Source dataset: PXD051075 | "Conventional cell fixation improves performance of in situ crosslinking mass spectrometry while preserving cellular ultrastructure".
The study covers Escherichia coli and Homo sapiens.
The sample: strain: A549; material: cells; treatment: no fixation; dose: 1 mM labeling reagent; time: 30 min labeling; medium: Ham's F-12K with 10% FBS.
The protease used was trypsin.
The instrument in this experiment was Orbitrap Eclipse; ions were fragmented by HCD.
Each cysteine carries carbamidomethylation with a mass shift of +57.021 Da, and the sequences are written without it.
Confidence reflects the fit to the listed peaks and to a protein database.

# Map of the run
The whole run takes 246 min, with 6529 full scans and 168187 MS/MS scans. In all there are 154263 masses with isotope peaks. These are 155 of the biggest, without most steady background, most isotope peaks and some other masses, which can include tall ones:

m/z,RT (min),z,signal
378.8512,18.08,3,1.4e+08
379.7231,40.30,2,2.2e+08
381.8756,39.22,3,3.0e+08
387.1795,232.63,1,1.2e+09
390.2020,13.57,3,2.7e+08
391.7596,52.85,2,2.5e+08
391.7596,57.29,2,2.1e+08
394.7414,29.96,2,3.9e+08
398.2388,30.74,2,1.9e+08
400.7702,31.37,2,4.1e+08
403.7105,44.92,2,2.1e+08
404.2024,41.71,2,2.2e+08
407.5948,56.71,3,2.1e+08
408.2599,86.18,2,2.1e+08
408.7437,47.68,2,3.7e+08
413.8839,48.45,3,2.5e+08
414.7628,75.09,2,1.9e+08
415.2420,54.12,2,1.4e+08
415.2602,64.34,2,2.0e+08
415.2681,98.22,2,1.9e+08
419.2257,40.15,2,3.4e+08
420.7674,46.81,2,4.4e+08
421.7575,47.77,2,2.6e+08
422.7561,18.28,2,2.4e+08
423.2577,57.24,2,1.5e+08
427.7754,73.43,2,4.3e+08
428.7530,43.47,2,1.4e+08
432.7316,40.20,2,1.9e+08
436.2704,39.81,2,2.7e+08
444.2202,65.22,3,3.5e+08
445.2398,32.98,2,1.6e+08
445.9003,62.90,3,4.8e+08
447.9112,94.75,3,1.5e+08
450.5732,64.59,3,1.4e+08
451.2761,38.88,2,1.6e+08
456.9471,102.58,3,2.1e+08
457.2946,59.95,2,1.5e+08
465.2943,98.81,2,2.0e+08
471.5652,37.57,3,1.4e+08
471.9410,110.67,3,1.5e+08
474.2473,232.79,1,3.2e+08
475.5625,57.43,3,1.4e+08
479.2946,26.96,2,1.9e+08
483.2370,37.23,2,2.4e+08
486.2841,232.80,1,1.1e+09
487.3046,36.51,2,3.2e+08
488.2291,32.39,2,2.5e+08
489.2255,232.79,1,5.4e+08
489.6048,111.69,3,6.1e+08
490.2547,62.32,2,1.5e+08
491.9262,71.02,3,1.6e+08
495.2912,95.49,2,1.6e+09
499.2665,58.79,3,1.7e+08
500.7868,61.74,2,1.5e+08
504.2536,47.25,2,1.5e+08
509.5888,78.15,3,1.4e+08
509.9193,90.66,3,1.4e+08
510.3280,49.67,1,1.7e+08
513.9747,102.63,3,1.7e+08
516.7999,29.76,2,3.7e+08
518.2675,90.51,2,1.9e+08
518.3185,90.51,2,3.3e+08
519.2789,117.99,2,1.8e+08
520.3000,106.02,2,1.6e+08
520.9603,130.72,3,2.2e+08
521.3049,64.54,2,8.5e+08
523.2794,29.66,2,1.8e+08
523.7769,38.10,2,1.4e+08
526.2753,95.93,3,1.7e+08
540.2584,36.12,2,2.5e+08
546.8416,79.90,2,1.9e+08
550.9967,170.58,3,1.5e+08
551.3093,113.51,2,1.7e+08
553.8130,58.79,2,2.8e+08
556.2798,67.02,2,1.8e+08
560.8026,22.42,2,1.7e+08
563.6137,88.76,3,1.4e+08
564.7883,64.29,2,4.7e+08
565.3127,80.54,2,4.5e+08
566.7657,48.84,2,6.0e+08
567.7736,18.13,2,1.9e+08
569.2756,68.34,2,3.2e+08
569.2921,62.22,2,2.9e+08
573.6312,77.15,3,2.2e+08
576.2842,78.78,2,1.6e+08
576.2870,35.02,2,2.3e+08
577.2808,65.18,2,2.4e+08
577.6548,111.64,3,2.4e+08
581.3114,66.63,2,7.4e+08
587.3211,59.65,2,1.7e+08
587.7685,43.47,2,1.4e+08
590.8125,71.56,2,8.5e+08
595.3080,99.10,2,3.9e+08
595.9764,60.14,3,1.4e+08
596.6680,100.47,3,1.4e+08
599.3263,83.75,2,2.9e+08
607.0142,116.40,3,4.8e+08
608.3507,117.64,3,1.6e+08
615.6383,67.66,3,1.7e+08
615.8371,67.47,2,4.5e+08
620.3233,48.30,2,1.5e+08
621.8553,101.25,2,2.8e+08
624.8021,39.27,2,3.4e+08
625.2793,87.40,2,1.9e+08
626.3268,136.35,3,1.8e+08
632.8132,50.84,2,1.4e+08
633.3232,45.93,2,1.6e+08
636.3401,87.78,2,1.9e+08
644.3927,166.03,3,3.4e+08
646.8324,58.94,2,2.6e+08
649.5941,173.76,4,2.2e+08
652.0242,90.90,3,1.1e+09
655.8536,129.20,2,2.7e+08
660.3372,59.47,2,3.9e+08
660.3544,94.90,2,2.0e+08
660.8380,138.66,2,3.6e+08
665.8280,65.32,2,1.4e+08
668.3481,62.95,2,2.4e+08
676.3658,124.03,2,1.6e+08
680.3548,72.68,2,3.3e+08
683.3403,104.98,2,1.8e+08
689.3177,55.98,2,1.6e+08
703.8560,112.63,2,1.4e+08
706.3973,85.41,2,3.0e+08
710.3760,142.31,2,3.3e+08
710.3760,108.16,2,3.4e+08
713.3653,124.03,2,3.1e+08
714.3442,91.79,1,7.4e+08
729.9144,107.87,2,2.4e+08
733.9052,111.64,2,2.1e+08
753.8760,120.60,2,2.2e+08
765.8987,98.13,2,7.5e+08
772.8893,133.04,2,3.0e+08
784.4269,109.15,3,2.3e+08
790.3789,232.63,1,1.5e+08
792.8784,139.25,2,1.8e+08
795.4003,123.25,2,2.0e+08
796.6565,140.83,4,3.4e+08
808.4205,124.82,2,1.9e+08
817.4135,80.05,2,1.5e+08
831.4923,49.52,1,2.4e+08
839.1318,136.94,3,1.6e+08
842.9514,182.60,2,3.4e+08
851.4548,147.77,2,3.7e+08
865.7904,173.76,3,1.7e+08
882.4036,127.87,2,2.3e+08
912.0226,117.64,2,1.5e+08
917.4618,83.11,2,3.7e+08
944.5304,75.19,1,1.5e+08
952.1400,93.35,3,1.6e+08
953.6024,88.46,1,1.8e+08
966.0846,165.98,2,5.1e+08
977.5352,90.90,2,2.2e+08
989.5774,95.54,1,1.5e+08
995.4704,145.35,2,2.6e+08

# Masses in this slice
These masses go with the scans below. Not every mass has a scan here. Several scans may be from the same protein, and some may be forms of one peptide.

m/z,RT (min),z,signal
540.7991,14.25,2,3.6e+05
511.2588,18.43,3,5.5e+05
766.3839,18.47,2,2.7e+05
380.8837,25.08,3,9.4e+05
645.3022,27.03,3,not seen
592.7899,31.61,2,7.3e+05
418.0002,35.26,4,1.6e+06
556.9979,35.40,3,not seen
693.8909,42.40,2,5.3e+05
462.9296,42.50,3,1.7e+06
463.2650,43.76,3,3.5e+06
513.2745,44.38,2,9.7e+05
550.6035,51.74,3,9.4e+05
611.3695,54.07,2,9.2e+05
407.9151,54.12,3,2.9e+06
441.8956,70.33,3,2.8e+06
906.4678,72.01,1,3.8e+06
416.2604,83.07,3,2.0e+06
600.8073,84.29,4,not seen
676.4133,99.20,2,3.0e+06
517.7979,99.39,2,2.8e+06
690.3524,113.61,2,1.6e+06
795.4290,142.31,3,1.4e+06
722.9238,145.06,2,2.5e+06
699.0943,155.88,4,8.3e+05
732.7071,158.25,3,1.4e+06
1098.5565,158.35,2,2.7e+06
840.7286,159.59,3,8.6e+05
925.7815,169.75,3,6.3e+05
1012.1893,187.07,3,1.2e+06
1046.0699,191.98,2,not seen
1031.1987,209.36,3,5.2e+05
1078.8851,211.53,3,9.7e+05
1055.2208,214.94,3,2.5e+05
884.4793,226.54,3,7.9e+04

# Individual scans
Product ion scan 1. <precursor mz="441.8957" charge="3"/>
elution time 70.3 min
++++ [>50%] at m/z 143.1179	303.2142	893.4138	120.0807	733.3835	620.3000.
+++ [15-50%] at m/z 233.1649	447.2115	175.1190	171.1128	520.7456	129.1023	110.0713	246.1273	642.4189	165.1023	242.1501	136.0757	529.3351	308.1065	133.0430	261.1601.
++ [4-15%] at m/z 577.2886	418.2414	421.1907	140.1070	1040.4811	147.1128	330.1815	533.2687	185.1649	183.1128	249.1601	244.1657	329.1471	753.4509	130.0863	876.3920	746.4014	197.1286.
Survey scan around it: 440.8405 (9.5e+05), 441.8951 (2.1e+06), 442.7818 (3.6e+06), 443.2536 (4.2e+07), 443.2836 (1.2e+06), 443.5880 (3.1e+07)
Candidates, best first:
1. AVLFCLSDDKR	99%
From: Cofilin-2 (CFL2, Q9Y281)
Interpreted peaks:
* 120.0807 = F immonium
* 133.0430 = C(cam) immonium
* 143.1179 = a2
* 171.1128 = b2
* 175.1190 = y1
* 233.1649 = int(LF-CO)
* 261.1601 = int(LF)
* 303.2142 = y2
* 308.1065 = int(FC)
* 418.2414 = y3
* 421.1907 = int(LFC)
* 447.2115 = y7 2+
* 520.7456 = y8 2+
* 533.2687 = y4
* 577.2886 = y9 2+
* 620.3000 = y5
* 733.3835 = y6
* 876.3920 = y7-NH3
* 893.4138 = y7
* 1040.4811 = y8

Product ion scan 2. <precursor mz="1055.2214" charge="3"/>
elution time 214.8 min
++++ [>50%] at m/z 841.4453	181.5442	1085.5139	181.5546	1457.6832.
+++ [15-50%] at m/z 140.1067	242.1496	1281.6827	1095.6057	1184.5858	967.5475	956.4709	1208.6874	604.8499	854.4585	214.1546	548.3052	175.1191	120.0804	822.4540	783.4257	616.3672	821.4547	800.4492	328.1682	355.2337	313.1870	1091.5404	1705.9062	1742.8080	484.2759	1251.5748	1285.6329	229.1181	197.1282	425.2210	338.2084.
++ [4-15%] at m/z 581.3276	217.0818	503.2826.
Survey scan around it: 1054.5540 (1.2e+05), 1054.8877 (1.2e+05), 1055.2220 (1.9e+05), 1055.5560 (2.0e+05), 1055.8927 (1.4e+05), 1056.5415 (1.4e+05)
Candidates, best first:
1. QIIVEEAK(+56.03)QILVGDIGDTVEDPYTSFVK picked at isotope +1	90%
From: Cofilin-2 (CFL2, Q9Y281)
Interpreted peaks:
* 120.0804 = F immonium
* 197.1282 = y3 2+
* 214.1546 = a2
* 217.0818 = int(DT)
* 229.1181 = int(VE)
* 242.1496 = b2
* 313.1870 = int(K(+56.03)Q)
* 338.2084 = b3-NH3
* 355.2337 = b3
* 484.2759 = b8 2+
* 548.3052 = b9 2+
* 581.3276 = y5
* 604.8499 = b10 2+
* 783.4257 = b7
* 841.4453 = y7
* 956.4709 = y8
* 967.5475 = b8
* 1085.5139 = y9
* 1095.6057 = b9
* 1184.5858 = y10
* 1208.6874 = b10
* 1285.6329 = y11
* 1457.6832 = y13
* 1742.8080 = y16

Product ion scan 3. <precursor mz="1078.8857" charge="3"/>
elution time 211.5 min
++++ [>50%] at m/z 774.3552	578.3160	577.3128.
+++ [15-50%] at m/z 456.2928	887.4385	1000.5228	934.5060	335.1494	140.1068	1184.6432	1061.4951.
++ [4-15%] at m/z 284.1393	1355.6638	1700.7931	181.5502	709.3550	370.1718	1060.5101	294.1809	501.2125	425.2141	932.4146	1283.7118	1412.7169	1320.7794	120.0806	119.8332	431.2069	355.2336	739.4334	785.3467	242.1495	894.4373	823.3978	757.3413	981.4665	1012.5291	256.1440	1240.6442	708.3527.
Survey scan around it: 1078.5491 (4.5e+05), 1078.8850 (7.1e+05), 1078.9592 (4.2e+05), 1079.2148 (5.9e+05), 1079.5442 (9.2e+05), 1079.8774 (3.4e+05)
Candidates, best first:
1. QILVGDIGDTVEDPYTSFVK(+56.03)LLPLNDCR picked at isotope +1	40%
From: Cofilin-2 (CFL2, Q9Y281), if the peptide is right
Interpreted peaks:
* 120.0806 = F immonium
* 242.1495 = b2
* 335.1494 = y2
* 355.2336 = b3
* 739.4334 = b7
* 774.3552 = y6
* 887.4385 = y7
* 1000.5228 = y8
* 1012.5291 = b10
* 1184.6432 = y9
* 1240.6442 = b12
* 1283.7118 = y10
* 1355.6638 = b13

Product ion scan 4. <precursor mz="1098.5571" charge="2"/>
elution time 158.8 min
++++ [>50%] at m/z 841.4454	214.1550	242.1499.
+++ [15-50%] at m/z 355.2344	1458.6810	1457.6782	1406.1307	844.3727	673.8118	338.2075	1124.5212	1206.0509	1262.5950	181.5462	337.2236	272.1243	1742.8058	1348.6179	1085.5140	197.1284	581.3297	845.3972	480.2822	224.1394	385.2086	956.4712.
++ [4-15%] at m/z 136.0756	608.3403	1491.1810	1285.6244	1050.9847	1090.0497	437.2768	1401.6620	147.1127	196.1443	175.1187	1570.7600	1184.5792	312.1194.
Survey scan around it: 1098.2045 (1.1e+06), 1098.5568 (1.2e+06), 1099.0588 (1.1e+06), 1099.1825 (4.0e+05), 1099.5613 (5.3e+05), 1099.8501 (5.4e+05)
Candidates, best first:
1. QILVGDIGDTVEDPYTSFVK	99%
From: Cofilin-2 (CFL2, Q9Y281)
Interpreted peaks:
* 136.0756 = Y immonium
* 147.1127 = y1
* 214.1550 = a2
* 224.1394 = b2-H2O
* 242.1499 = b2
* 272.1243 = int(VGD)
* 337.2236 = b3-H2O
* 338.2075 = b3-NH3
* 355.2344 = b3
* 385.2086 = int(LVGD)
* 437.2768 = b4-NH3
* 480.2822 = y4
* 581.3297 = y5
* 608.3403 = b6-H2O
* 841.4454 = y7
* 956.4712 = y8
* 1085.5140 = y9
* 1090.0497 = prec-NH3 2+
* 1184.5792 = y10
* 1285.6244 = y11
* 1457.6782 = y13
* 1458.6810 = y13 M+1
* 1570.7600 = y14
* 1742.8058 = y16

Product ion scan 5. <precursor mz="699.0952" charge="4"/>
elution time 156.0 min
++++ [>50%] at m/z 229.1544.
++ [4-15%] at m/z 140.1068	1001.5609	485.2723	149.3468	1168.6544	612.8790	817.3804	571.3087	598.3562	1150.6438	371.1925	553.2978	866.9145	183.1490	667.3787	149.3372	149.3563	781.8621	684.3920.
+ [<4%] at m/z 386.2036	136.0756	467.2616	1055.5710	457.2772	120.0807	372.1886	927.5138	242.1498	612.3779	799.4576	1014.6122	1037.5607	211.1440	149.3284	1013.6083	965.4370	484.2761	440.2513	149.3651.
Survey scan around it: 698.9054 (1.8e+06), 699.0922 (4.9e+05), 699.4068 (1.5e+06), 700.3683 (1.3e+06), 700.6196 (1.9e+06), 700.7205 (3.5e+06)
Candidates, best first:
1. TQFNSLQQLVAYYSK(+56.03)HADGLCHR picked at isotope +1	40%
From: Proto-oncogene tyrosine-protein kinase Src (SRC, P12931), if the peptide is right
Interpreted peaks:
* 120.0807 = F immonium
* 136.0756 = Y immonium
* 781.8621 = y12 2+
* 817.3804 = y13 2+
* 866.9145 = y14 2+
* 965.4370 = y8

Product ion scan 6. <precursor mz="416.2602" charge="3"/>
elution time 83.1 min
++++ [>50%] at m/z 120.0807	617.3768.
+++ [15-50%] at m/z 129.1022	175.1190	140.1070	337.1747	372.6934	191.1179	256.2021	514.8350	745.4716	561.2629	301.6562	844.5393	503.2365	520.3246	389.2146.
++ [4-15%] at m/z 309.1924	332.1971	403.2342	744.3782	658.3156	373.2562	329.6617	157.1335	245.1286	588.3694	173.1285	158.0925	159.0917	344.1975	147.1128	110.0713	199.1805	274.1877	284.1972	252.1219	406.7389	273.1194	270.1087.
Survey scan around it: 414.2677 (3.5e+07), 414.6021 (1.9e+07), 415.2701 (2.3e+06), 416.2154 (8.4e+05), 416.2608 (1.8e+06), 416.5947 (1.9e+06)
Candidates, best first:
1. AFK(+56.03)VKPFVVR	90%
From: Hypoxia up-regulated protein 1 (HYOU1, Q9Y4L1)
Interpreted peaks:
* 120.0807 = F immonium
* 158.0925 = y1-NH3
* 175.1190 = y1
* 191.1179 = a2
* 245.1286 = int(PF)
* 256.2021 = int(K(+56.03)V-CO)
* 274.1877 = y2
* 284.1972 = int(K(+56.03)V)
* 309.1924 = y5 2+
* 332.1971 = int(FK(+56.03))
* 344.1975 = int(PFV)
* 373.2562 = y3
* 403.2342 = b3
* 514.8350 = y8 2+
* 520.3246 = y4
* 588.3694 = y9 2+
* 617.3768 = y5
* 745.4716 = y6
* 844.5393 = y7

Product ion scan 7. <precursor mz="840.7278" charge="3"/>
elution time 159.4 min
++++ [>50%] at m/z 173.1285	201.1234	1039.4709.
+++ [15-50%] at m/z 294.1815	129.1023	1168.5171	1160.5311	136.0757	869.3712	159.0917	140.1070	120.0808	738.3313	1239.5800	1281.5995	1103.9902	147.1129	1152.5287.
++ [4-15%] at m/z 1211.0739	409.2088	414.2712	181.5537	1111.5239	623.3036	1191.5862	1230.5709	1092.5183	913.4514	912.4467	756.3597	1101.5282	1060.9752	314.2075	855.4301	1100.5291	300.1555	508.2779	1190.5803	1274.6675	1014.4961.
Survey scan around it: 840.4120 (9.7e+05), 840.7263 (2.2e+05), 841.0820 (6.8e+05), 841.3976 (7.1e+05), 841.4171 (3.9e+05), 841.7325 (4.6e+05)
Candidates, best first:
1. TVLSANADHMAQIEGLMDDVDFK	99%
From: Hypoxia up-regulated protein 1 (HYOU1, Q9Y4L1)
Interpreted peaks:
* 120.0808 = F immonium
* 129.1023 = y1-H2O
* 147.1129 = y1
* 173.1285 = a2
* 201.1234 = b2
* 294.1815 = y2
* 300.1555 = int(IEG)
* 314.2075 = b3
* 409.2088 = y3
* 508.2779 = y4
* 623.3036 = y5
* 738.3313 = y6
* 869.3712 = y7
* 1039.4709 = y9
* 1103.9902 = y20 2+
* 1111.5239 = b11
* 1160.5311 = y21 2+
* 1168.5171 = y10
* 1239.5800 = b12
* 1281.5995 = y11
Looks chimeric with: IKWGDAGAEYVVESTGVFTTMEK, 3+, precursor 840.08. Ions: y6 756.3597, y7 855.4301, y8 912.4467, y10 1100.5291, b11 1190.5803

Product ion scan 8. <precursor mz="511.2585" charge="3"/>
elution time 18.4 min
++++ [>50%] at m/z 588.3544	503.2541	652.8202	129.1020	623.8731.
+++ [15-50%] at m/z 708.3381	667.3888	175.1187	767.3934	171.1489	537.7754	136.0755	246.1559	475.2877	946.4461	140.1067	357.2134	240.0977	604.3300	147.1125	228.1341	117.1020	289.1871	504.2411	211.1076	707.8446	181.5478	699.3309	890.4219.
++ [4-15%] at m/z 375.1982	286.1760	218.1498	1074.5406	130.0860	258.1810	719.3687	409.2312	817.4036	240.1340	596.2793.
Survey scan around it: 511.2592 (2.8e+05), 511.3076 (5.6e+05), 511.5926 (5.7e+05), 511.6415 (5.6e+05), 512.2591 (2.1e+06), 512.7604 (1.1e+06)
Candidates, best first:
1. VQTEKEEK(+56.03)EEAR	85%
From: Pre-mRNA-processing factor 40 homolog A (PRPF40A, O75400)
Interpreted peaks:
* 175.1187 = y1
* 211.1076 = b2-NH3
* 228.1341 = b2
* 246.1559 = y2
* 375.1982 = y3
* 504.2411 = y4
* 537.7754 = y8 2+
* 652.8202 = y10 2+
* 707.8446 = y11-H2O 2+
* 708.3381 = y11-NH3 2+
* 817.4036 = y6
* 946.4461 = y7
* 1074.5406 = y8

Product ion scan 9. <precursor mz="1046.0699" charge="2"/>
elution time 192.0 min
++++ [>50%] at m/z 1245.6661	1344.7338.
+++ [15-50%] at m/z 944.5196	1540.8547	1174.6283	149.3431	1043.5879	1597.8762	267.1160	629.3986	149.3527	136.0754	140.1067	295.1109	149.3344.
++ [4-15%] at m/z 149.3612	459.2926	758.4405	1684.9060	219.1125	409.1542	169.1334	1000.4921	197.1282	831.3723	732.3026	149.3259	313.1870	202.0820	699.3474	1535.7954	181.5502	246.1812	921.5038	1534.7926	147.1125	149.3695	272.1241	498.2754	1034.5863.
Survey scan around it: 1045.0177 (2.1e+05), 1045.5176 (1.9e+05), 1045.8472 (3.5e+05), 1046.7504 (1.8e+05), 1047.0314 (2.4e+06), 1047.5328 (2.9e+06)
Candidates, best first:
1. STTLDAGNIK(+56.03)LAFNSLLEK	35%
From: Pre-mRNA-processing factor 40 homolog A (PRPF40A, O75400), if the peptide is right
Interpreted peaks:
* 147.1125 = y1
* 272.1241 = b3-H2O
* 921.5038 = y8
* 1034.5863 = y9
* 1684.9060 = b16-H2O

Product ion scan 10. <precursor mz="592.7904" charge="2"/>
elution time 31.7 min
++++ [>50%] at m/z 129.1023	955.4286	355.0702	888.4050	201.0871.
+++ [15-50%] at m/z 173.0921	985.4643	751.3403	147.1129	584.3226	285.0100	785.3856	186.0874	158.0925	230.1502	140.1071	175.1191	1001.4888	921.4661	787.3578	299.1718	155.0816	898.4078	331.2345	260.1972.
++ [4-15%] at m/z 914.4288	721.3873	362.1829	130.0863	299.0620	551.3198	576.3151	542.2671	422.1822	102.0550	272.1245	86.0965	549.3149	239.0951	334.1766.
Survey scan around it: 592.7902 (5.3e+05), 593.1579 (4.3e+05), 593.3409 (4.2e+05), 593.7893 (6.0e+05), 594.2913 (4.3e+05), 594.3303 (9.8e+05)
Candidates, best first:
1. TKGFSLESCR	99%
From: Calpain-1 catalytic subunit (CAPN1, P07384)
Interpreted peaks:
* 86.0965 = L/I immonium
* 102.0550 = E immonium
* 158.0925 = y1-NH3
* 175.1191 = y1
* 230.1502 = b2
* 422.1822 = y3
* 542.2671 = y9 2+
* 751.3403 = y6
* 898.4078 = y7
* 955.4286 = y8
Looks chimeric with: AEAESM(+15.99)YQIK, 2+, precursor 593.28. Ions: y1 147.1129, b2 201.0871, y2 260.1972, b3 272.1245, y4 551.3198, y6 785.3856, y7 914.4288, y8 985.4643

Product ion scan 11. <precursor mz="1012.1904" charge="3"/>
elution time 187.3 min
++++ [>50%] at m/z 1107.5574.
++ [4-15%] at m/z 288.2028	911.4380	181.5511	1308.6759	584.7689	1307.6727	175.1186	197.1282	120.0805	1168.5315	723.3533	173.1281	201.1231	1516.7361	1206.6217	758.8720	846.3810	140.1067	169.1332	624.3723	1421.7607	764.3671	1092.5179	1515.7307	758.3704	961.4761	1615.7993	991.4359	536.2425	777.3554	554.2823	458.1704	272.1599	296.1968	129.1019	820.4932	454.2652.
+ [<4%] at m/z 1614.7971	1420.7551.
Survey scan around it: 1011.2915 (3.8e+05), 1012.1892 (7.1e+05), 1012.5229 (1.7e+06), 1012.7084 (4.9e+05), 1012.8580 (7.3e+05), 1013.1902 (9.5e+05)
Candidates, best first:
1. SLAEDFAEQPIKDAVITVPVFFNQAER	90%
From: Hypoxia up-regulated protein 1 (HYOU1, Q9Y4L1)
Interpreted peaks:
* 120.0805 = F immonium
* 169.1332 = int(VP-CO)
* 173.1281 = a2
* 175.1186 = y1
* 197.1282 = int(VP)
* 201.1231 = b2
* 272.1599 = b3
* 296.1968 = int(VPV)
* 454.2652 = int(PIKD)
* 554.2823 = y9 2+
* 624.3723 = int(PIKDAV)
* 758.3704 = b14 2+
* 758.8720 = b14 2+ M+1
* 764.3671 = y6
* 911.4380 = y7
* 991.4359 = b9
* 1107.5574 = y9
* 1206.6217 = y10
* 1307.6727 = y11
* 1308.6759 = y23-H2O 2+
* 1420.7551 = y12
* 1421.7607 = y12 M+1
* 1515.7307 = b14
* 1516.7361 = b14 M+1
* 1614.7971 = b15
* 1615.7993 = b15 M+1

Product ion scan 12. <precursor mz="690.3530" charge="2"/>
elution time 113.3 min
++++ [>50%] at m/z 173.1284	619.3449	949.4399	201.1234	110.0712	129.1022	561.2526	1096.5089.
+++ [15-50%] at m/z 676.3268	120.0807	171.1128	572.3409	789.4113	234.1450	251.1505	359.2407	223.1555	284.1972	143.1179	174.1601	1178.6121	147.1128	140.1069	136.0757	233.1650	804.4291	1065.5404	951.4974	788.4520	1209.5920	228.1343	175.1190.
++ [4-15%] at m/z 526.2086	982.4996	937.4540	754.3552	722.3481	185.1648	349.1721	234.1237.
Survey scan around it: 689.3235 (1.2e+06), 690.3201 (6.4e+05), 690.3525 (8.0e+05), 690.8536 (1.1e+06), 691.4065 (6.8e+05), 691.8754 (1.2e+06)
Relative to scan 1, this peptide measures about 56.03 Da heavier. Shared peaks include that scan's b2 and y1. Shifted by that mass: scan 1's y2 to 359.2407, y5 to 676.3268, y6 to 789.4113, y7 to 949.4399, y8 to 1096.5089.
Candidates, best first:
1. AVLFCLSDDK(+56.03)R	90%
From: Cofilin-2 (CFL2, Q9Y281)
Interpreted peaks:
* 120.0807 = F immonium
* 143.1179 = a2
* 171.1128 = b2
* 175.1190 = y1
* 284.1972 = b3
* 359.2407 = y2
* 676.3268 = y5
* 789.4113 = y6
* 949.4399 = y7
* 1096.5089 = y8
* 1209.5920 = y9

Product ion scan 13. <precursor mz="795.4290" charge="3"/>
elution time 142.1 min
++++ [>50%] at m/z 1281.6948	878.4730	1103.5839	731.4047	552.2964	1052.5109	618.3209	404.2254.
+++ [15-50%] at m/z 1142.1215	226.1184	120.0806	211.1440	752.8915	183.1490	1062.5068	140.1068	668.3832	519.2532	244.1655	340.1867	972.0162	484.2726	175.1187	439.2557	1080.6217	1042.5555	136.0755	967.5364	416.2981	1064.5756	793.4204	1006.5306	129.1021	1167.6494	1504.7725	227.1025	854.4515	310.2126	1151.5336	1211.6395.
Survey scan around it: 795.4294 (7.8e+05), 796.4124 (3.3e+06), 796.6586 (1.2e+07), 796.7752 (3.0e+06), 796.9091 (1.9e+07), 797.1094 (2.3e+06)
Candidates, best first:
1. WK(+56.03)RPTELLSNPQFIVDGATR	90%
From: Calpain-1 catalytic subunit (CAPN1, P07384)
Interpreted peaks:
* 120.0806 = F immonium
* 175.1187 = y1
* 226.1184 = int(PQ)
* 404.2254 = y4
* 484.2726 = b7 2+
* 519.2532 = y5
* 552.2964 = y10 2+
* 618.3209 = y6
* 731.4047 = y7
* 854.4515 = b6
* 878.4730 = y8
* 967.5364 = b7
* 1006.5306 = y9
* 1080.6217 = b8
* 1103.5839 = y10
* 1167.6494 = b9
* 1281.6948 = b10

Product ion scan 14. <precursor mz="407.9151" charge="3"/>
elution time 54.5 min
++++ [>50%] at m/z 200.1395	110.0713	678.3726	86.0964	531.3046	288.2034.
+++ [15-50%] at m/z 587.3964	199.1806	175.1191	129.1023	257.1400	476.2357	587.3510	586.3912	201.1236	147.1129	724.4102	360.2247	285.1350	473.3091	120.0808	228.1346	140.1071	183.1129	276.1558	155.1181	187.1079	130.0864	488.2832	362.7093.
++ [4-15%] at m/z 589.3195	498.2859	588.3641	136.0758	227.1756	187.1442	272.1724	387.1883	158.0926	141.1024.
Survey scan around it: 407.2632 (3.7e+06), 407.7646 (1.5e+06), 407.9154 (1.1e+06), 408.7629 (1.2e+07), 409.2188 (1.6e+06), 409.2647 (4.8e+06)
Candidates, best first:
1. IISK(+56.03)HK(+56.03)DLR	90%
From: Calpain-1 catalytic subunit (CAPN1, P07384)
Interpreted peaks:
* 86.0964 = L/I immonium
* 110.0713 = H immonium
* 158.0926 = y1-NH3
* 175.1191 = y1
* 199.1806 = a2
* 227.1756 = b2
* 288.2034 = y2
* 362.7093 = y5 2+
* 498.2859 = y7 2+
* 587.3510 = y4
* 724.4102 = y5

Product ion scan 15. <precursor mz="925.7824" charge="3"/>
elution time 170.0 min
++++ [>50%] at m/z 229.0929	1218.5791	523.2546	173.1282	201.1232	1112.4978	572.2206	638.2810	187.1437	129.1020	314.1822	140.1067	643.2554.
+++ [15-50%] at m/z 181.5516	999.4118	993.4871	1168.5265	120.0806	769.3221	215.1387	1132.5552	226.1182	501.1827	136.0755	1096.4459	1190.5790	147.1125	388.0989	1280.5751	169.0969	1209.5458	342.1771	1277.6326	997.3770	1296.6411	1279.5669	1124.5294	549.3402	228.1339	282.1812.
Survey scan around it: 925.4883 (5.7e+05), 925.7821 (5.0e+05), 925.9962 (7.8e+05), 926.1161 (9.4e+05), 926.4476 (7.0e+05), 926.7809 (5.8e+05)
Candidates, best first:
1. TVLSANADHMAQIEGLMDDVDFK(+56.03)AK	20%
2. TVLSANADHMAQIEGLMDDVDFKAK(+56.03)	15%
The peaks do not settle the modification site.
From: Hypoxia up-regulated protein 1 (HYOU1, Q9Y4L1), if the peptide is right
Interpreted peaks (top candidate):
* 120.0806 = F immonium
* 129.1020 = y1-H2O
* 147.1125 = y1
* 173.1282 = a2
* 201.1232 = b2
* 549.3402 = y4
* 993.4871 = y8
* 1124.5294 = y9

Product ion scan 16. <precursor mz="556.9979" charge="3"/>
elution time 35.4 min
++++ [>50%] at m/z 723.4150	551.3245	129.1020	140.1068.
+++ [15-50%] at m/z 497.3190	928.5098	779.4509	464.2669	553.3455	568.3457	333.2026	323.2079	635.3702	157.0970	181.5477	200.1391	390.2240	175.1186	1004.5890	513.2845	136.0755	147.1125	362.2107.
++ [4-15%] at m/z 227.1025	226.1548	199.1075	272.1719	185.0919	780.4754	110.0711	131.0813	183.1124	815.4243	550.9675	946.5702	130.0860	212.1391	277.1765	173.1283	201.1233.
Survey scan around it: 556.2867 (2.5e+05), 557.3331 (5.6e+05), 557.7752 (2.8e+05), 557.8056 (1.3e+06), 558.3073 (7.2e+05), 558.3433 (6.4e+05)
Candidates, best first:
1. LSAKPAPPKPEPK(+56.03)PR	45%
2. LSAKPAPPK(+56.03)PEPKPR	45%
The peaks do not settle the modification site.
From: High mobility group nucleosome-binding domain-containing protein 3 (HMGN3, Q15651)
Interpreted peaks (top candidate):
* 173.1283 = a2
* 175.1186 = y1
* 183.1124 = b2-H2O
* 201.1233 = b2
* 272.1719 = y2
* 277.1765 = y4 2+
* 323.2079 = int(PPK)
* 333.2026 = b7 2+
* 390.2240 = y6 2+
* 551.3245 = y9 2+
* 553.3455 = y4
* 568.3457 = b6
* 635.3702 = y11 2+
* 1004.5890 = y8

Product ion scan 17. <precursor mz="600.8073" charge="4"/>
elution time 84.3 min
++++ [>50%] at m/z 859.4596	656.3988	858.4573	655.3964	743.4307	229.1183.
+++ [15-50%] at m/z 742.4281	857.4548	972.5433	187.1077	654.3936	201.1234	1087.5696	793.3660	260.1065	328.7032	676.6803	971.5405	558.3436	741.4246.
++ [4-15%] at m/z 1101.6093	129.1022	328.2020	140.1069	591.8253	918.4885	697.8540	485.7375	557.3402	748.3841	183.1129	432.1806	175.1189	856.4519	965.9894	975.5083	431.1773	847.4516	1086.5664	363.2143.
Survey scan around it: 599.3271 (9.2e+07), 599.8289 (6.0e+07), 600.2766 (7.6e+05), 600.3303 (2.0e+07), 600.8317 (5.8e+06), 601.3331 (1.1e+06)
Candidates, best first:
1. MQLPSAAGLHPTGHQSK(+56.03)EELGR	30%
From: Ribosome biogenesis regulatory protein homolog (RRS1, Q15050), if the peptide is right
Interpreted peaks:
* 175.1189 = y1
* 260.1065 = b2
* 676.6803 = y19 3+
* 697.8540 = y12 2+
* 856.4519 = y7-H2O
* 965.9894 = y18 2+

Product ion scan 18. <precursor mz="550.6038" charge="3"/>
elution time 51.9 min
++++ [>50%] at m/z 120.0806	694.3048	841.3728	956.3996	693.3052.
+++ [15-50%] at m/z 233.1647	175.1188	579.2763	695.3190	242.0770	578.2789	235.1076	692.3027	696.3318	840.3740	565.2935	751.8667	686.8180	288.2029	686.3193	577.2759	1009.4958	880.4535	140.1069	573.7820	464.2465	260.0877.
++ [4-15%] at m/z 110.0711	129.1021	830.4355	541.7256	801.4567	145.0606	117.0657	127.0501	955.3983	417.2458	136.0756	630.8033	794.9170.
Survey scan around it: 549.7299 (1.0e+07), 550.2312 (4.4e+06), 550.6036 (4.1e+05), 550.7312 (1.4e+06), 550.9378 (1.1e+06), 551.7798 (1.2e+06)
Candidates, best first:
1. FLENHEK(+56.03)MTSTTR	90%
From: Pre-mRNA-processing factor 40 homolog A (PRPF40A, O75400)
Interpreted peaks:
* 110.0711 = H immonium
* 120.0806 = F immonium
* 175.1188 = y1
* 233.1647 = a2
* 464.2465 = y4
* 565.2935 = y5
* 573.7820 = y9 2+
* 630.8033 = y10 2+
* 686.3193 = y11-H2O 2+
* 686.8180 = y11-NH3 2+
* 695.3190 = y11 2+
* 696.3318 = y6
* 751.8667 = y12 2+
* 880.4535 = y7
* 1009.4958 = y8

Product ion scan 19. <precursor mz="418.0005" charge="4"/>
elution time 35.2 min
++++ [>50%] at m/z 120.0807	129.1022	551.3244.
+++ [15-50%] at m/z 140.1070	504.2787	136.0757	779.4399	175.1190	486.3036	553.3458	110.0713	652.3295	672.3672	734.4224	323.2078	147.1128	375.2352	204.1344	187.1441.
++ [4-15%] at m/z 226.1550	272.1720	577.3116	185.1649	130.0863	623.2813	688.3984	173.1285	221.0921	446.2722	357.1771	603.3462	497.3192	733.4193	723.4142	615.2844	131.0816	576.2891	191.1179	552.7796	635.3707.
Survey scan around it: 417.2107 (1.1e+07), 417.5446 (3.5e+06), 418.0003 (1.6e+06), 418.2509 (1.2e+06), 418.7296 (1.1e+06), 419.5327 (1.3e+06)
Candidates, best first:
1. LSAKPAPPKPEPK(+56.03)PR	40%
From: High mobility group nucleosome-binding domain-containing protein 3 (HMGN3, Q15651), if the peptide is right
Interpreted peaks:
* 173.1285 = a2
* 175.1190 = y1
* 272.1720 = y2
* 323.2078 = int(PPK)
* 551.3244 = y9 2+
* 553.3458 = y4
* 635.3707 = y11 2+
* 733.4193 = int(PKPEPK(+56.03))
* 779.4399 = y6

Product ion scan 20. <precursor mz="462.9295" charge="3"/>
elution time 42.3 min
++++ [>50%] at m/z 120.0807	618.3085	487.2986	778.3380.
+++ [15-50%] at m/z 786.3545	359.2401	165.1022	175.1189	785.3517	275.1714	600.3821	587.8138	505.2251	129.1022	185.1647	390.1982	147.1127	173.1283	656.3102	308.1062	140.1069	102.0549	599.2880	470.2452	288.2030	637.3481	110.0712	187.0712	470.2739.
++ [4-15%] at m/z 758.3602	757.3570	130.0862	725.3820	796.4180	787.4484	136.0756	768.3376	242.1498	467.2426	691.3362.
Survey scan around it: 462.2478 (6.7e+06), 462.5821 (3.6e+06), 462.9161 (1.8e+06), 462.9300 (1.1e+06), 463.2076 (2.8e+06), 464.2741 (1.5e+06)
Candidates, best first:
1. LVK(+56.03)GHAYSVTGAK	90%
From: Calpain-1 catalytic subunit (CAPN1, P07384)
Interpreted peaks:
* 110.0712 = H immonium
* 129.1022 = y1-H2O
* 130.0862 = y1-NH3
* 136.0756 = Y immonium
* 147.1127 = y1
* 185.1647 = a2
* 275.1714 = y3
* 390.1982 = y8-NH3 2+
* 467.2426 = y9 2+
* 587.8138 = y11 2+
* 637.3481 = y12 2+
* 725.3820 = y7
* 796.4180 = y8

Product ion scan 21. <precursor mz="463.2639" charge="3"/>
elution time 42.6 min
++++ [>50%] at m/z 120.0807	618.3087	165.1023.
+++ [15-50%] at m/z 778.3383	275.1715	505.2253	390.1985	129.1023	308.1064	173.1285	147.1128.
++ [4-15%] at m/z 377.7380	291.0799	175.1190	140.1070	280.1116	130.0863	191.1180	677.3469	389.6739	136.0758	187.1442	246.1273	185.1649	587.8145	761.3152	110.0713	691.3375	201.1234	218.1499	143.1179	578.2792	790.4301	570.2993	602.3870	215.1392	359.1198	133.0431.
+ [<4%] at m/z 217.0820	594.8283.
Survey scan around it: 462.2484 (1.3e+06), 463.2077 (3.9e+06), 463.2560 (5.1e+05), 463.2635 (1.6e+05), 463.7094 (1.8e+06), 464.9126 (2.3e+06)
Candidates, best first:
1. LVK(+56.03)GHAYSVTGAK picked at isotope +1	40%
From: Calpain-1 catalytic subunit (CAPN1, P07384), if the peptide is right
Interpreted peaks:
* 110.0713 = H immonium
* 129.1023 = y1-H2O
* 130.0863 = y1-NH3
* 136.0758 = Y immonium
* 147.1128 = y1
* 185.1649 = a2
* 201.1234 = y2-NH3
* 218.1499 = y2
* 275.1715 = y3
* 390.1985 = y8-NH3 2+
* 587.8145 = y11 2+

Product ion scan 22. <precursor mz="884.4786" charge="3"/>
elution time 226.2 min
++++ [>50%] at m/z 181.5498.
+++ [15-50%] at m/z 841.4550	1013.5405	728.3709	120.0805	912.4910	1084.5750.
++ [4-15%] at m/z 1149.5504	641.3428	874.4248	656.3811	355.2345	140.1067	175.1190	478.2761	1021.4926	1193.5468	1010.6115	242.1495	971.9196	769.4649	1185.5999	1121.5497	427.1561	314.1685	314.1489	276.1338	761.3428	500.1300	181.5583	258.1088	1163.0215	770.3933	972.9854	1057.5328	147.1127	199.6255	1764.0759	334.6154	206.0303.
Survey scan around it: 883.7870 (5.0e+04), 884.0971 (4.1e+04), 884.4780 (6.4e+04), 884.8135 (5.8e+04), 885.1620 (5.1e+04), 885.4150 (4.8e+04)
Candidates, best first:
1. MAGLK(+56.03)VLQLINDNTATALSYGVFR	40%
From: Hypoxia up-regulated protein 1 (HYOU1, Q9Y4L1), if the peptide is right
Interpreted peaks:
* 120.0805 = F immonium
* 175.1190 = y1
* 242.1495 = int(AGL)
* 355.2345 = int(GLK(+56.03))
* 478.2761 = y4
* 641.3428 = y5
* 656.3811 = b6
* 728.3709 = y6
* 769.4649 = b7
* 841.4550 = y7
* 912.4910 = y8
* 1010.6115 = b9
* 1013.5405 = y9
* 1084.5750 = y10

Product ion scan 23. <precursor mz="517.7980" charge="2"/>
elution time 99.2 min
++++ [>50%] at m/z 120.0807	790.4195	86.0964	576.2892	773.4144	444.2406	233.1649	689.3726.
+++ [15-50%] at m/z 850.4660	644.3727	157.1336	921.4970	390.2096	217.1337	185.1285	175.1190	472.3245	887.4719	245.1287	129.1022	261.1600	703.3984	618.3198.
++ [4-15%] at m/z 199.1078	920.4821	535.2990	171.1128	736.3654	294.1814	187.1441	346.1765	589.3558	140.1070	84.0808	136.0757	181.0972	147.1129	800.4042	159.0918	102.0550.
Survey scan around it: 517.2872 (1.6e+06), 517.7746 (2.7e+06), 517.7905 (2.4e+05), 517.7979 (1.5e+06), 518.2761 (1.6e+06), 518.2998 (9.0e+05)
Candidates, best first:
1. LAFNSLLEK	99%
From: Pre-mRNA-processing factor 40 homolog A (PRPF40A, O75400)
Interpreted peaks:
* 84.0808 = K-NH3 immonium
* 86.0964 = L/I immonium
* 102.0550 = E immonium
* 120.0807 = F immonium
* 129.1022 = y1-H2O
* 147.1129 = y1
* 157.1336 = a2
* 185.1285 = b2
* 589.3558 = y5
* 703.3984 = y6
* 850.4660 = y7
* 921.4970 = y8

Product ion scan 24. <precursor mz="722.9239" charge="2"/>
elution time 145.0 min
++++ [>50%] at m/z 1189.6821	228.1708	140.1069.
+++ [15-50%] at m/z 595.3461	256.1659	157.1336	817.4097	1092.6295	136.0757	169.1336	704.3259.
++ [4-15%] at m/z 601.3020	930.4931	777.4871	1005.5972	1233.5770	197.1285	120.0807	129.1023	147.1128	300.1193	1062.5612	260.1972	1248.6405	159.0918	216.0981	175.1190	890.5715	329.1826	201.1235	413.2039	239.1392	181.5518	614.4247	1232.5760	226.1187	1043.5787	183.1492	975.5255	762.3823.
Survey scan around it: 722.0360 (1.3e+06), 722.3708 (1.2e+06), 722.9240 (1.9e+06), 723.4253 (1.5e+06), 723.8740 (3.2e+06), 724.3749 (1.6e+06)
Candidates, best first:
1. K(+56.03)APSDLYQIILK	90%
From: Calpain-1 catalytic subunit (CAPN1, P07384)
Interpreted peaks:
* 129.1023 = y1-H2O
* 136.0757 = Y immonium
* 147.1128 = y1
* 157.1336 = a1
* 228.1708 = a2
* 239.1392 = b2-NH3
* 256.1659 = b2
* 260.1972 = y2
* 300.1193 = int(PSD)
* 413.2039 = int(PSDL)
* 595.3461 = y10 2+
* 614.4247 = y5
* 704.3259 = int(PSDLYQ)
* 777.4871 = y6
* 890.5715 = y7
* 1005.5972 = y8
* 1092.6295 = y9
* 1189.6821 = y10

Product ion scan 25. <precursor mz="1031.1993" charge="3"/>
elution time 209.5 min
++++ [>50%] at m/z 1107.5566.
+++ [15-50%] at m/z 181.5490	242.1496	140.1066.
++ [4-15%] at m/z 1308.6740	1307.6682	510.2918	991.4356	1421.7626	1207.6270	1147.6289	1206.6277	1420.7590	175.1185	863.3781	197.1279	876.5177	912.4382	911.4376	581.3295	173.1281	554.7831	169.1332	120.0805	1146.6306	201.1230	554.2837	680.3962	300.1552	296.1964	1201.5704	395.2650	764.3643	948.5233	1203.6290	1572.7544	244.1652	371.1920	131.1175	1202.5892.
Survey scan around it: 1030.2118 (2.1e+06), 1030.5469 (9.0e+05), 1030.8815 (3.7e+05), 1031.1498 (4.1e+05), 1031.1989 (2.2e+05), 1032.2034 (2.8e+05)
Candidates, best first:
1. SLAEDFAEQPIK(+56.03)DAVITVPVFFNQAER picked at isotope +1	40%
From: Hypoxia up-regulated protein 1 (HYOU1, Q9Y4L1), if the peptide is right
Interpreted peaks:
* 120.0805 = F immonium
* 169.1332 = int(VP-CO)
* 173.1281 = a2
* 175.1185 = y1
* 197.1279 = int(VP)
* 201.1230 = b2
* 244.1652 = a3
* 296.1964 = int(VPV)
* 300.1552 = int(K(+56.03)D)
* 371.1920 = int(K(+56.03)DA)
* 395.2650 = int(PIK(+56.03))
* 510.2918 = int(PIK(+56.03)D)
* 554.2837 = y9 2+
* 554.7831 = y9 2+ M+1
* 581.3295 = int(PIK(+56.03)DA)
* 680.3962 = int(PIK(+56.03)DAV)
* 764.3643 = y6
* 863.3781 = b8
* 911.4376 = y7
* 912.4382 = y7 M+1
* 991.4356 = b9
* 1107.5566 = y9
* 1201.5704 = b11
* 1206.6277 = y10
* 1207.6270 = y10 M+1
* 1307.6682 = y11
* 1308.6740 = y11 M+1
* 1420.7590 = y12
* 1421.7626 = y12 M+1

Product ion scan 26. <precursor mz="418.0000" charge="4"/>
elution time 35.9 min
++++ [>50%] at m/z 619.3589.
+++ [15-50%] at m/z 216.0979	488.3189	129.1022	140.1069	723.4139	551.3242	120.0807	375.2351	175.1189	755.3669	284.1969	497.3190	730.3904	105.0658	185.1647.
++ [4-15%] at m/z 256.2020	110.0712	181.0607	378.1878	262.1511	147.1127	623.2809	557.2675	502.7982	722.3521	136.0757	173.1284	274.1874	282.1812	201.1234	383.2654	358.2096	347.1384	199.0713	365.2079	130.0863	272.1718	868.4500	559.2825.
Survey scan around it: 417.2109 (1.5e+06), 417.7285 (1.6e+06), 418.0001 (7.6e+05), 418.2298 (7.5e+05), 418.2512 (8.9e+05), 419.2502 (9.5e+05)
Candidates, best first:
1. LSAKPAPPK(+56.03)PEPKPR	90%
From: High mobility group nucleosome-binding domain-containing protein 3 (HMGN3, Q15651)
Interpreted peaks:
* 173.1284 = a2
* 175.1189 = y1
* 201.1234 = b2
* 272.1718 = y2
* 497.3190 = y4
* 502.7982 = y8 2+
* 551.3242 = y9 2+
* 723.4139 = y6

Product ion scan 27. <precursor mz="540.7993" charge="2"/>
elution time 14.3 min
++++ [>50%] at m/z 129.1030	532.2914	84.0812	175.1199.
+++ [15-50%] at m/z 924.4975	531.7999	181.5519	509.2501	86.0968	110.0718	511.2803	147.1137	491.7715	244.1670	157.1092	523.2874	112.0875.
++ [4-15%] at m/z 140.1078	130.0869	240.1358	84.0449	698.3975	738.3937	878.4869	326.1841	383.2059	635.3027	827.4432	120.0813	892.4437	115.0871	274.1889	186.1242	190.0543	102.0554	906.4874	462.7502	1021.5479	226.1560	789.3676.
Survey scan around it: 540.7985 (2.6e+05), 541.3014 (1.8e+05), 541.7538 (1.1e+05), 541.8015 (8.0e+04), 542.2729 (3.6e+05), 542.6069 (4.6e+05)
Candidates, best first:
1. RPELNQPAR	99%
From: Probable ATP-dependent RNA helicase DDX28 (DDX28, Q9NUL7)
Interpreted peaks:
* 84.0449 = E-H2O immonium
* 86.0968 = L/I immonium
* 102.0554 = E immonium
* 112.0875 = R-NH3 immonium
* 157.1092 = y1-H2O
* 175.1199 = y1
* 240.1358 = b4-NH3 2+
* 326.1841 = y3-NH3
* 383.2059 = b3
* 462.7502 = y8 2+
* 531.7999 = prec-H2O 2+
* 532.2914 = prec-NH3 2+
* 698.3975 = y6
* 738.3937 = b6
* 827.4432 = y7
* 878.4869 = a8
* 906.4874 = b8
* 924.4975 = y8

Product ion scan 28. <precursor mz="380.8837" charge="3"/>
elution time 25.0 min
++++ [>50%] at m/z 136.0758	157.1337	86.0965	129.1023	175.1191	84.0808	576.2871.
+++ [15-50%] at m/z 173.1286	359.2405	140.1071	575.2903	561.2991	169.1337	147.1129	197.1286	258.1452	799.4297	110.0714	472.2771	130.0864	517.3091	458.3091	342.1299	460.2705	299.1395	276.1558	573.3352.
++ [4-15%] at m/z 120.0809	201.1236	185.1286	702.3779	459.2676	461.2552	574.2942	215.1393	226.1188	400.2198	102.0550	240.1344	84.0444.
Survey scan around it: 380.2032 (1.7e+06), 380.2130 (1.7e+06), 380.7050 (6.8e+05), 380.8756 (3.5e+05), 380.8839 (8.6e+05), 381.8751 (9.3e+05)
Candidates, best first:
1. NVKPEDVK(+56.03)R	90%
From: Mitochondrial-processing peptidase subunit alpha (PMPCA, Q10713)
Interpreted peaks:
* 84.0444 = E-H2O immonium
* 84.0808 = K-NH3 immonium
* 102.0550 = E immonium
* 175.1191 = y1
* 359.2405 = y2
* 400.2198 = y6 2+
* 458.3091 = y3
* 573.3352 = y4
* 702.3779 = y5
* 799.4297 = y6

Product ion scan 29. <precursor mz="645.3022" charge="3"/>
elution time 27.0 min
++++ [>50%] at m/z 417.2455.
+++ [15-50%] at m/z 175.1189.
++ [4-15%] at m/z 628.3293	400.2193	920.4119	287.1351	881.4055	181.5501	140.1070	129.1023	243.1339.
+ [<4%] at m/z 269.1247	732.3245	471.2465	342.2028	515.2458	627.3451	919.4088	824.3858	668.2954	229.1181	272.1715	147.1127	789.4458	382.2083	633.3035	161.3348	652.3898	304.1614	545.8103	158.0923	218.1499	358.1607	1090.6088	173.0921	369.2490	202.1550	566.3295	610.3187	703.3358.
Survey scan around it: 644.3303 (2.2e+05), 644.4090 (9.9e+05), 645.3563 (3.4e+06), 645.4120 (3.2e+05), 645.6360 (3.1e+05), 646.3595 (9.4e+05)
Candidates, best first:
1. ATNK(+56.03)QMREEDQEEAAK	40%
From: Ribosome biogenesis regulatory protein homolog (RRS1, Q15050), if the peptide is right
Interpreted peaks:
* 129.1023 = y1-H2O
* 147.1127 = y1
* 173.0921 = b2
* 218.1499 = y2
* 269.1247 = b3-H2O
* 287.1351 = b3
* 400.2193 = y4-H2O
* 668.2954 = y11 2+
* 732.3245 = y12 2+
* 824.3858 = y13 2+
* 881.4055 = y14 2+
* 919.4088 = y8

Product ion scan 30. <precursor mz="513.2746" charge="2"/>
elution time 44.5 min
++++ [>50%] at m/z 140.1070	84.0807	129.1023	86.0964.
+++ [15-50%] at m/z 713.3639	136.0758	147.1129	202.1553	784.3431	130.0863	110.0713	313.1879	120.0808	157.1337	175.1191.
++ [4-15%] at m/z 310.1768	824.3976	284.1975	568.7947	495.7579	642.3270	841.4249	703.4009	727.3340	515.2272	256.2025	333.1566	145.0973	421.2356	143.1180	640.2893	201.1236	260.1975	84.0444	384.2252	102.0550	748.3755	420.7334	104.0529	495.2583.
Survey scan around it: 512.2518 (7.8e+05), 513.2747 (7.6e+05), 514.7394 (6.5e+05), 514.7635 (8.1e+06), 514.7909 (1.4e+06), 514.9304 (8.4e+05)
Candidates, best first:
1. K(+56.03)QAFNAYK	85%
From: Pre-mRNA-processing factor 40 homolog A (PRPF40A, O75400) (or a close relative)
Interpreted peaks:
* 84.0444 = Q-NH3 immonium
* 84.0807 = K-NH3 immonium
* 120.0808 = F immonium
* 129.1023 = y1-H2O
* 130.0863 = y1-NH3
* 136.0758 = Y immonium
* 147.1129 = y1
* 157.1337 = a1
* 310.1768 = y2
* 313.1879 = b2
* 333.1566 = int(AFN)
* 384.2252 = b3
* 495.2583 = y4
* 642.3270 = y5
* 713.3639 = y6
* 824.3976 = y7-NH3
* 841.4249 = y7

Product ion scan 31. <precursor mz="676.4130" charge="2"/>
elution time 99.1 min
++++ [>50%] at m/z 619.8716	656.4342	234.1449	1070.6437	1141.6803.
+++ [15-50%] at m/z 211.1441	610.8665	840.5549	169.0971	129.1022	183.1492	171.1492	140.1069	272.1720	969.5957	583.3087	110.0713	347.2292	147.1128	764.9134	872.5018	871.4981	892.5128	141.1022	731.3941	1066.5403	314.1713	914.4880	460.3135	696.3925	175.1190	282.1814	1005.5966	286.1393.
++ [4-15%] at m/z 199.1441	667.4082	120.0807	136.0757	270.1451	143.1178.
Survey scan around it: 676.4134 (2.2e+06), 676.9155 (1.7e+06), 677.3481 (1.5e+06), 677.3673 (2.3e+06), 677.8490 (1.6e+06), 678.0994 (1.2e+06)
Candidates, best first:
1. LPATEK(+56.03)PVLLSK	90%
From: Hypoxia up-regulated protein 1 (HYOU1, Q9Y4L1)
Interpreted peaks:
* 129.1022 = y1-H2O
* 141.1022 = int(PA-CO)
* 147.1128 = y1
* 169.0971 = int(PA)
* 183.1492 = a2
* 211.1441 = b2
* 234.1449 = y2
* 270.1451 = int(PAT)
* 282.1814 = b3
* 314.1713 = int(EK(+56.03))
* 347.2292 = y3
* 460.3135 = y4
* 583.3087 = int(PATEK(+56.03))
* 610.8665 = y11-H2O 2+
* 619.8716 = y11 2+
* 656.4342 = y6
* 667.4082 = prec-H2O 2+
* 696.3925 = b6
* 840.5549 = y7
* 892.5128 = b8
* 969.5957 = y8
* 1005.5966 = b9
* 1070.6437 = y9
* 1141.6803 = y10

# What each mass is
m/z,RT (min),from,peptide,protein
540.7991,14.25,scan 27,RPELNQPAR,DDX28
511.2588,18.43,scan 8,VQTEKEEK(+56.03)EEAR,PRPF40A
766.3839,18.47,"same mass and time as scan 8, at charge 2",VQTEKEEK(+56.03)EEAR,PRPF40A
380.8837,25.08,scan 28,NVKPEDVK(+56.03)R,PMPCA
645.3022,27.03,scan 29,ATNK(+56.03)QMREEDQEEAAK (only a guess),"RRS1, if the peptide is right"
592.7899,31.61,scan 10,TKGFSLESCR,CAPN1
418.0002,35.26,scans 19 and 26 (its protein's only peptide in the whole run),LSAKPAPPK(+56.03)PEPKPR,HMGN3 (rests on one peptide)
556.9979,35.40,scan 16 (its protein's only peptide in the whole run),LSAKPAPPKPEPK(+56.03)PR (site uncertain),HMGN3 (rests on one peptide)
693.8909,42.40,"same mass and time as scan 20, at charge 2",LVK(+56.03)GHAYSVTGAK,CAPN1
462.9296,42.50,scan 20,LVK(+56.03)GHAYSVTGAK,CAPN1
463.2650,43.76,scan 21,LVK(+56.03)GHAYSVTGAK picked at isotope +1 (only a guess),"CAPN1, if the peptide is right"
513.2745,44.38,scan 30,K(+56.03)QAFNAYK,PRPF40A (or a close relative)
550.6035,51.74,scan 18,FLENHEK(+56.03)MTSTTR,PRPF40A
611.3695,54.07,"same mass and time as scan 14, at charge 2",IISK(+56.03)HK(+56.03)DLR,CAPN1
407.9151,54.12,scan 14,IISK(+56.03)HK(+56.03)DLR,CAPN1
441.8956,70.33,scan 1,AVLFCLSDDKR,CFL2
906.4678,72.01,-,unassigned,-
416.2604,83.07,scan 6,AFK(+56.03)VKPFVVR,HYOU1
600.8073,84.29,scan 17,MQLPSAAGLHPTGHQSK(+56.03)EELGR (only a guess),"RRS1, if the peptide is right"
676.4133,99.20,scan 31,LPATEK(+56.03)PVLLSK,HYOU1
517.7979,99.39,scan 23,LAFNSLLEK,PRPF40A
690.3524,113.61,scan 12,AVLFCLSDDK(+56.03)R,CFL2
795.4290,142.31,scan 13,WK(+56.03)RPTELLSNPQFIVDGATR,CAPN1
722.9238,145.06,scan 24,K(+56.03)APSDLYQIILK,CAPN1
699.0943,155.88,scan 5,TQFNSLQQLVAYYSK(+56.03)HADGLCHR picked at isotope +1 (only a guess),"SRC, if the peptide is right"
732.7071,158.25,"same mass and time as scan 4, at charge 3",QILVGDIGDTVEDPYTSFVK,CFL2
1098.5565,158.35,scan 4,QILVGDIGDTVEDPYTSFVK,CFL2
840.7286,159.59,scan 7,TVLSANADHMAQIEGLMDDVDFK,HYOU1
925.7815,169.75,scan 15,TVLSANADHMAQIEGLMDDVDFK(+56.03)AK (only a guess),"HYOU1, if the peptide is right"
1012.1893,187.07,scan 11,SLAEDFAEQPIKDAVITVPVFFNQAER,HYOU1
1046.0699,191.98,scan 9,STTLDAGNIK(+56.03)LAFNSLLEK (only a guess),"PRPF40A, if the peptide is right"
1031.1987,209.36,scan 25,SLAEDFAEQPIK(+56.03)DAVITVPVFFNQAER picked at isotope +1 (only a guess),"HYOU1, if the peptide is right"
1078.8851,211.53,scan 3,QILVGDIGDTVEDPYTSFVK(+56.03)LLPLNDCR picked at isotope +1 (only a guess),"CFL2, if the peptide is right"
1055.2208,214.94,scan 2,QIIVEEAK(+56.03)QILVGDIGDTVEDPYTSFVK picked at isotope +1,CFL2
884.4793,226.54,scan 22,MAGLK(+56.03)VLQLINDNTATALSYGVFR (only a guess),"HYOU1, if the peptide is right"

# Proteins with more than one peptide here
- Scans 1, 2, 4 and 12: 3 peptides of Cofilin-2 (CFL2, Q9Y281). These scans cover residues 35-73 of its 166 residues. Scan 3 may belong here too.
- Scans 6, 7, 11 and 31: 4 peptides of Hypoxia up-regulated protein 1 (HYOU1, Q9Y4L1). These scans cover residues 159-185, 318-340, 429-438 and 878-889 of its 999 residues. Scans 15, 22 and 25 may belong here too.
- Scans 8, 18, 23 and 30: 4 peptides of Pre-mRNA-processing factor 40 homolog A (PRPF40A, O75400). These scans cover residues 438-457, 470-482 and 719-727 of its 957 residues. 1 of the peptides could also come from a close relative. Scan 9 may belong here too.
- Scans 10, 13, 14, 20 and 24: 5 peptides of Calpain-1 catalytic subunit (CAPN1, P07384). These scans cover residues 85-104, 229-240, 268-280 and 573-591 of its 714 residues. Scan 21 may belong here too.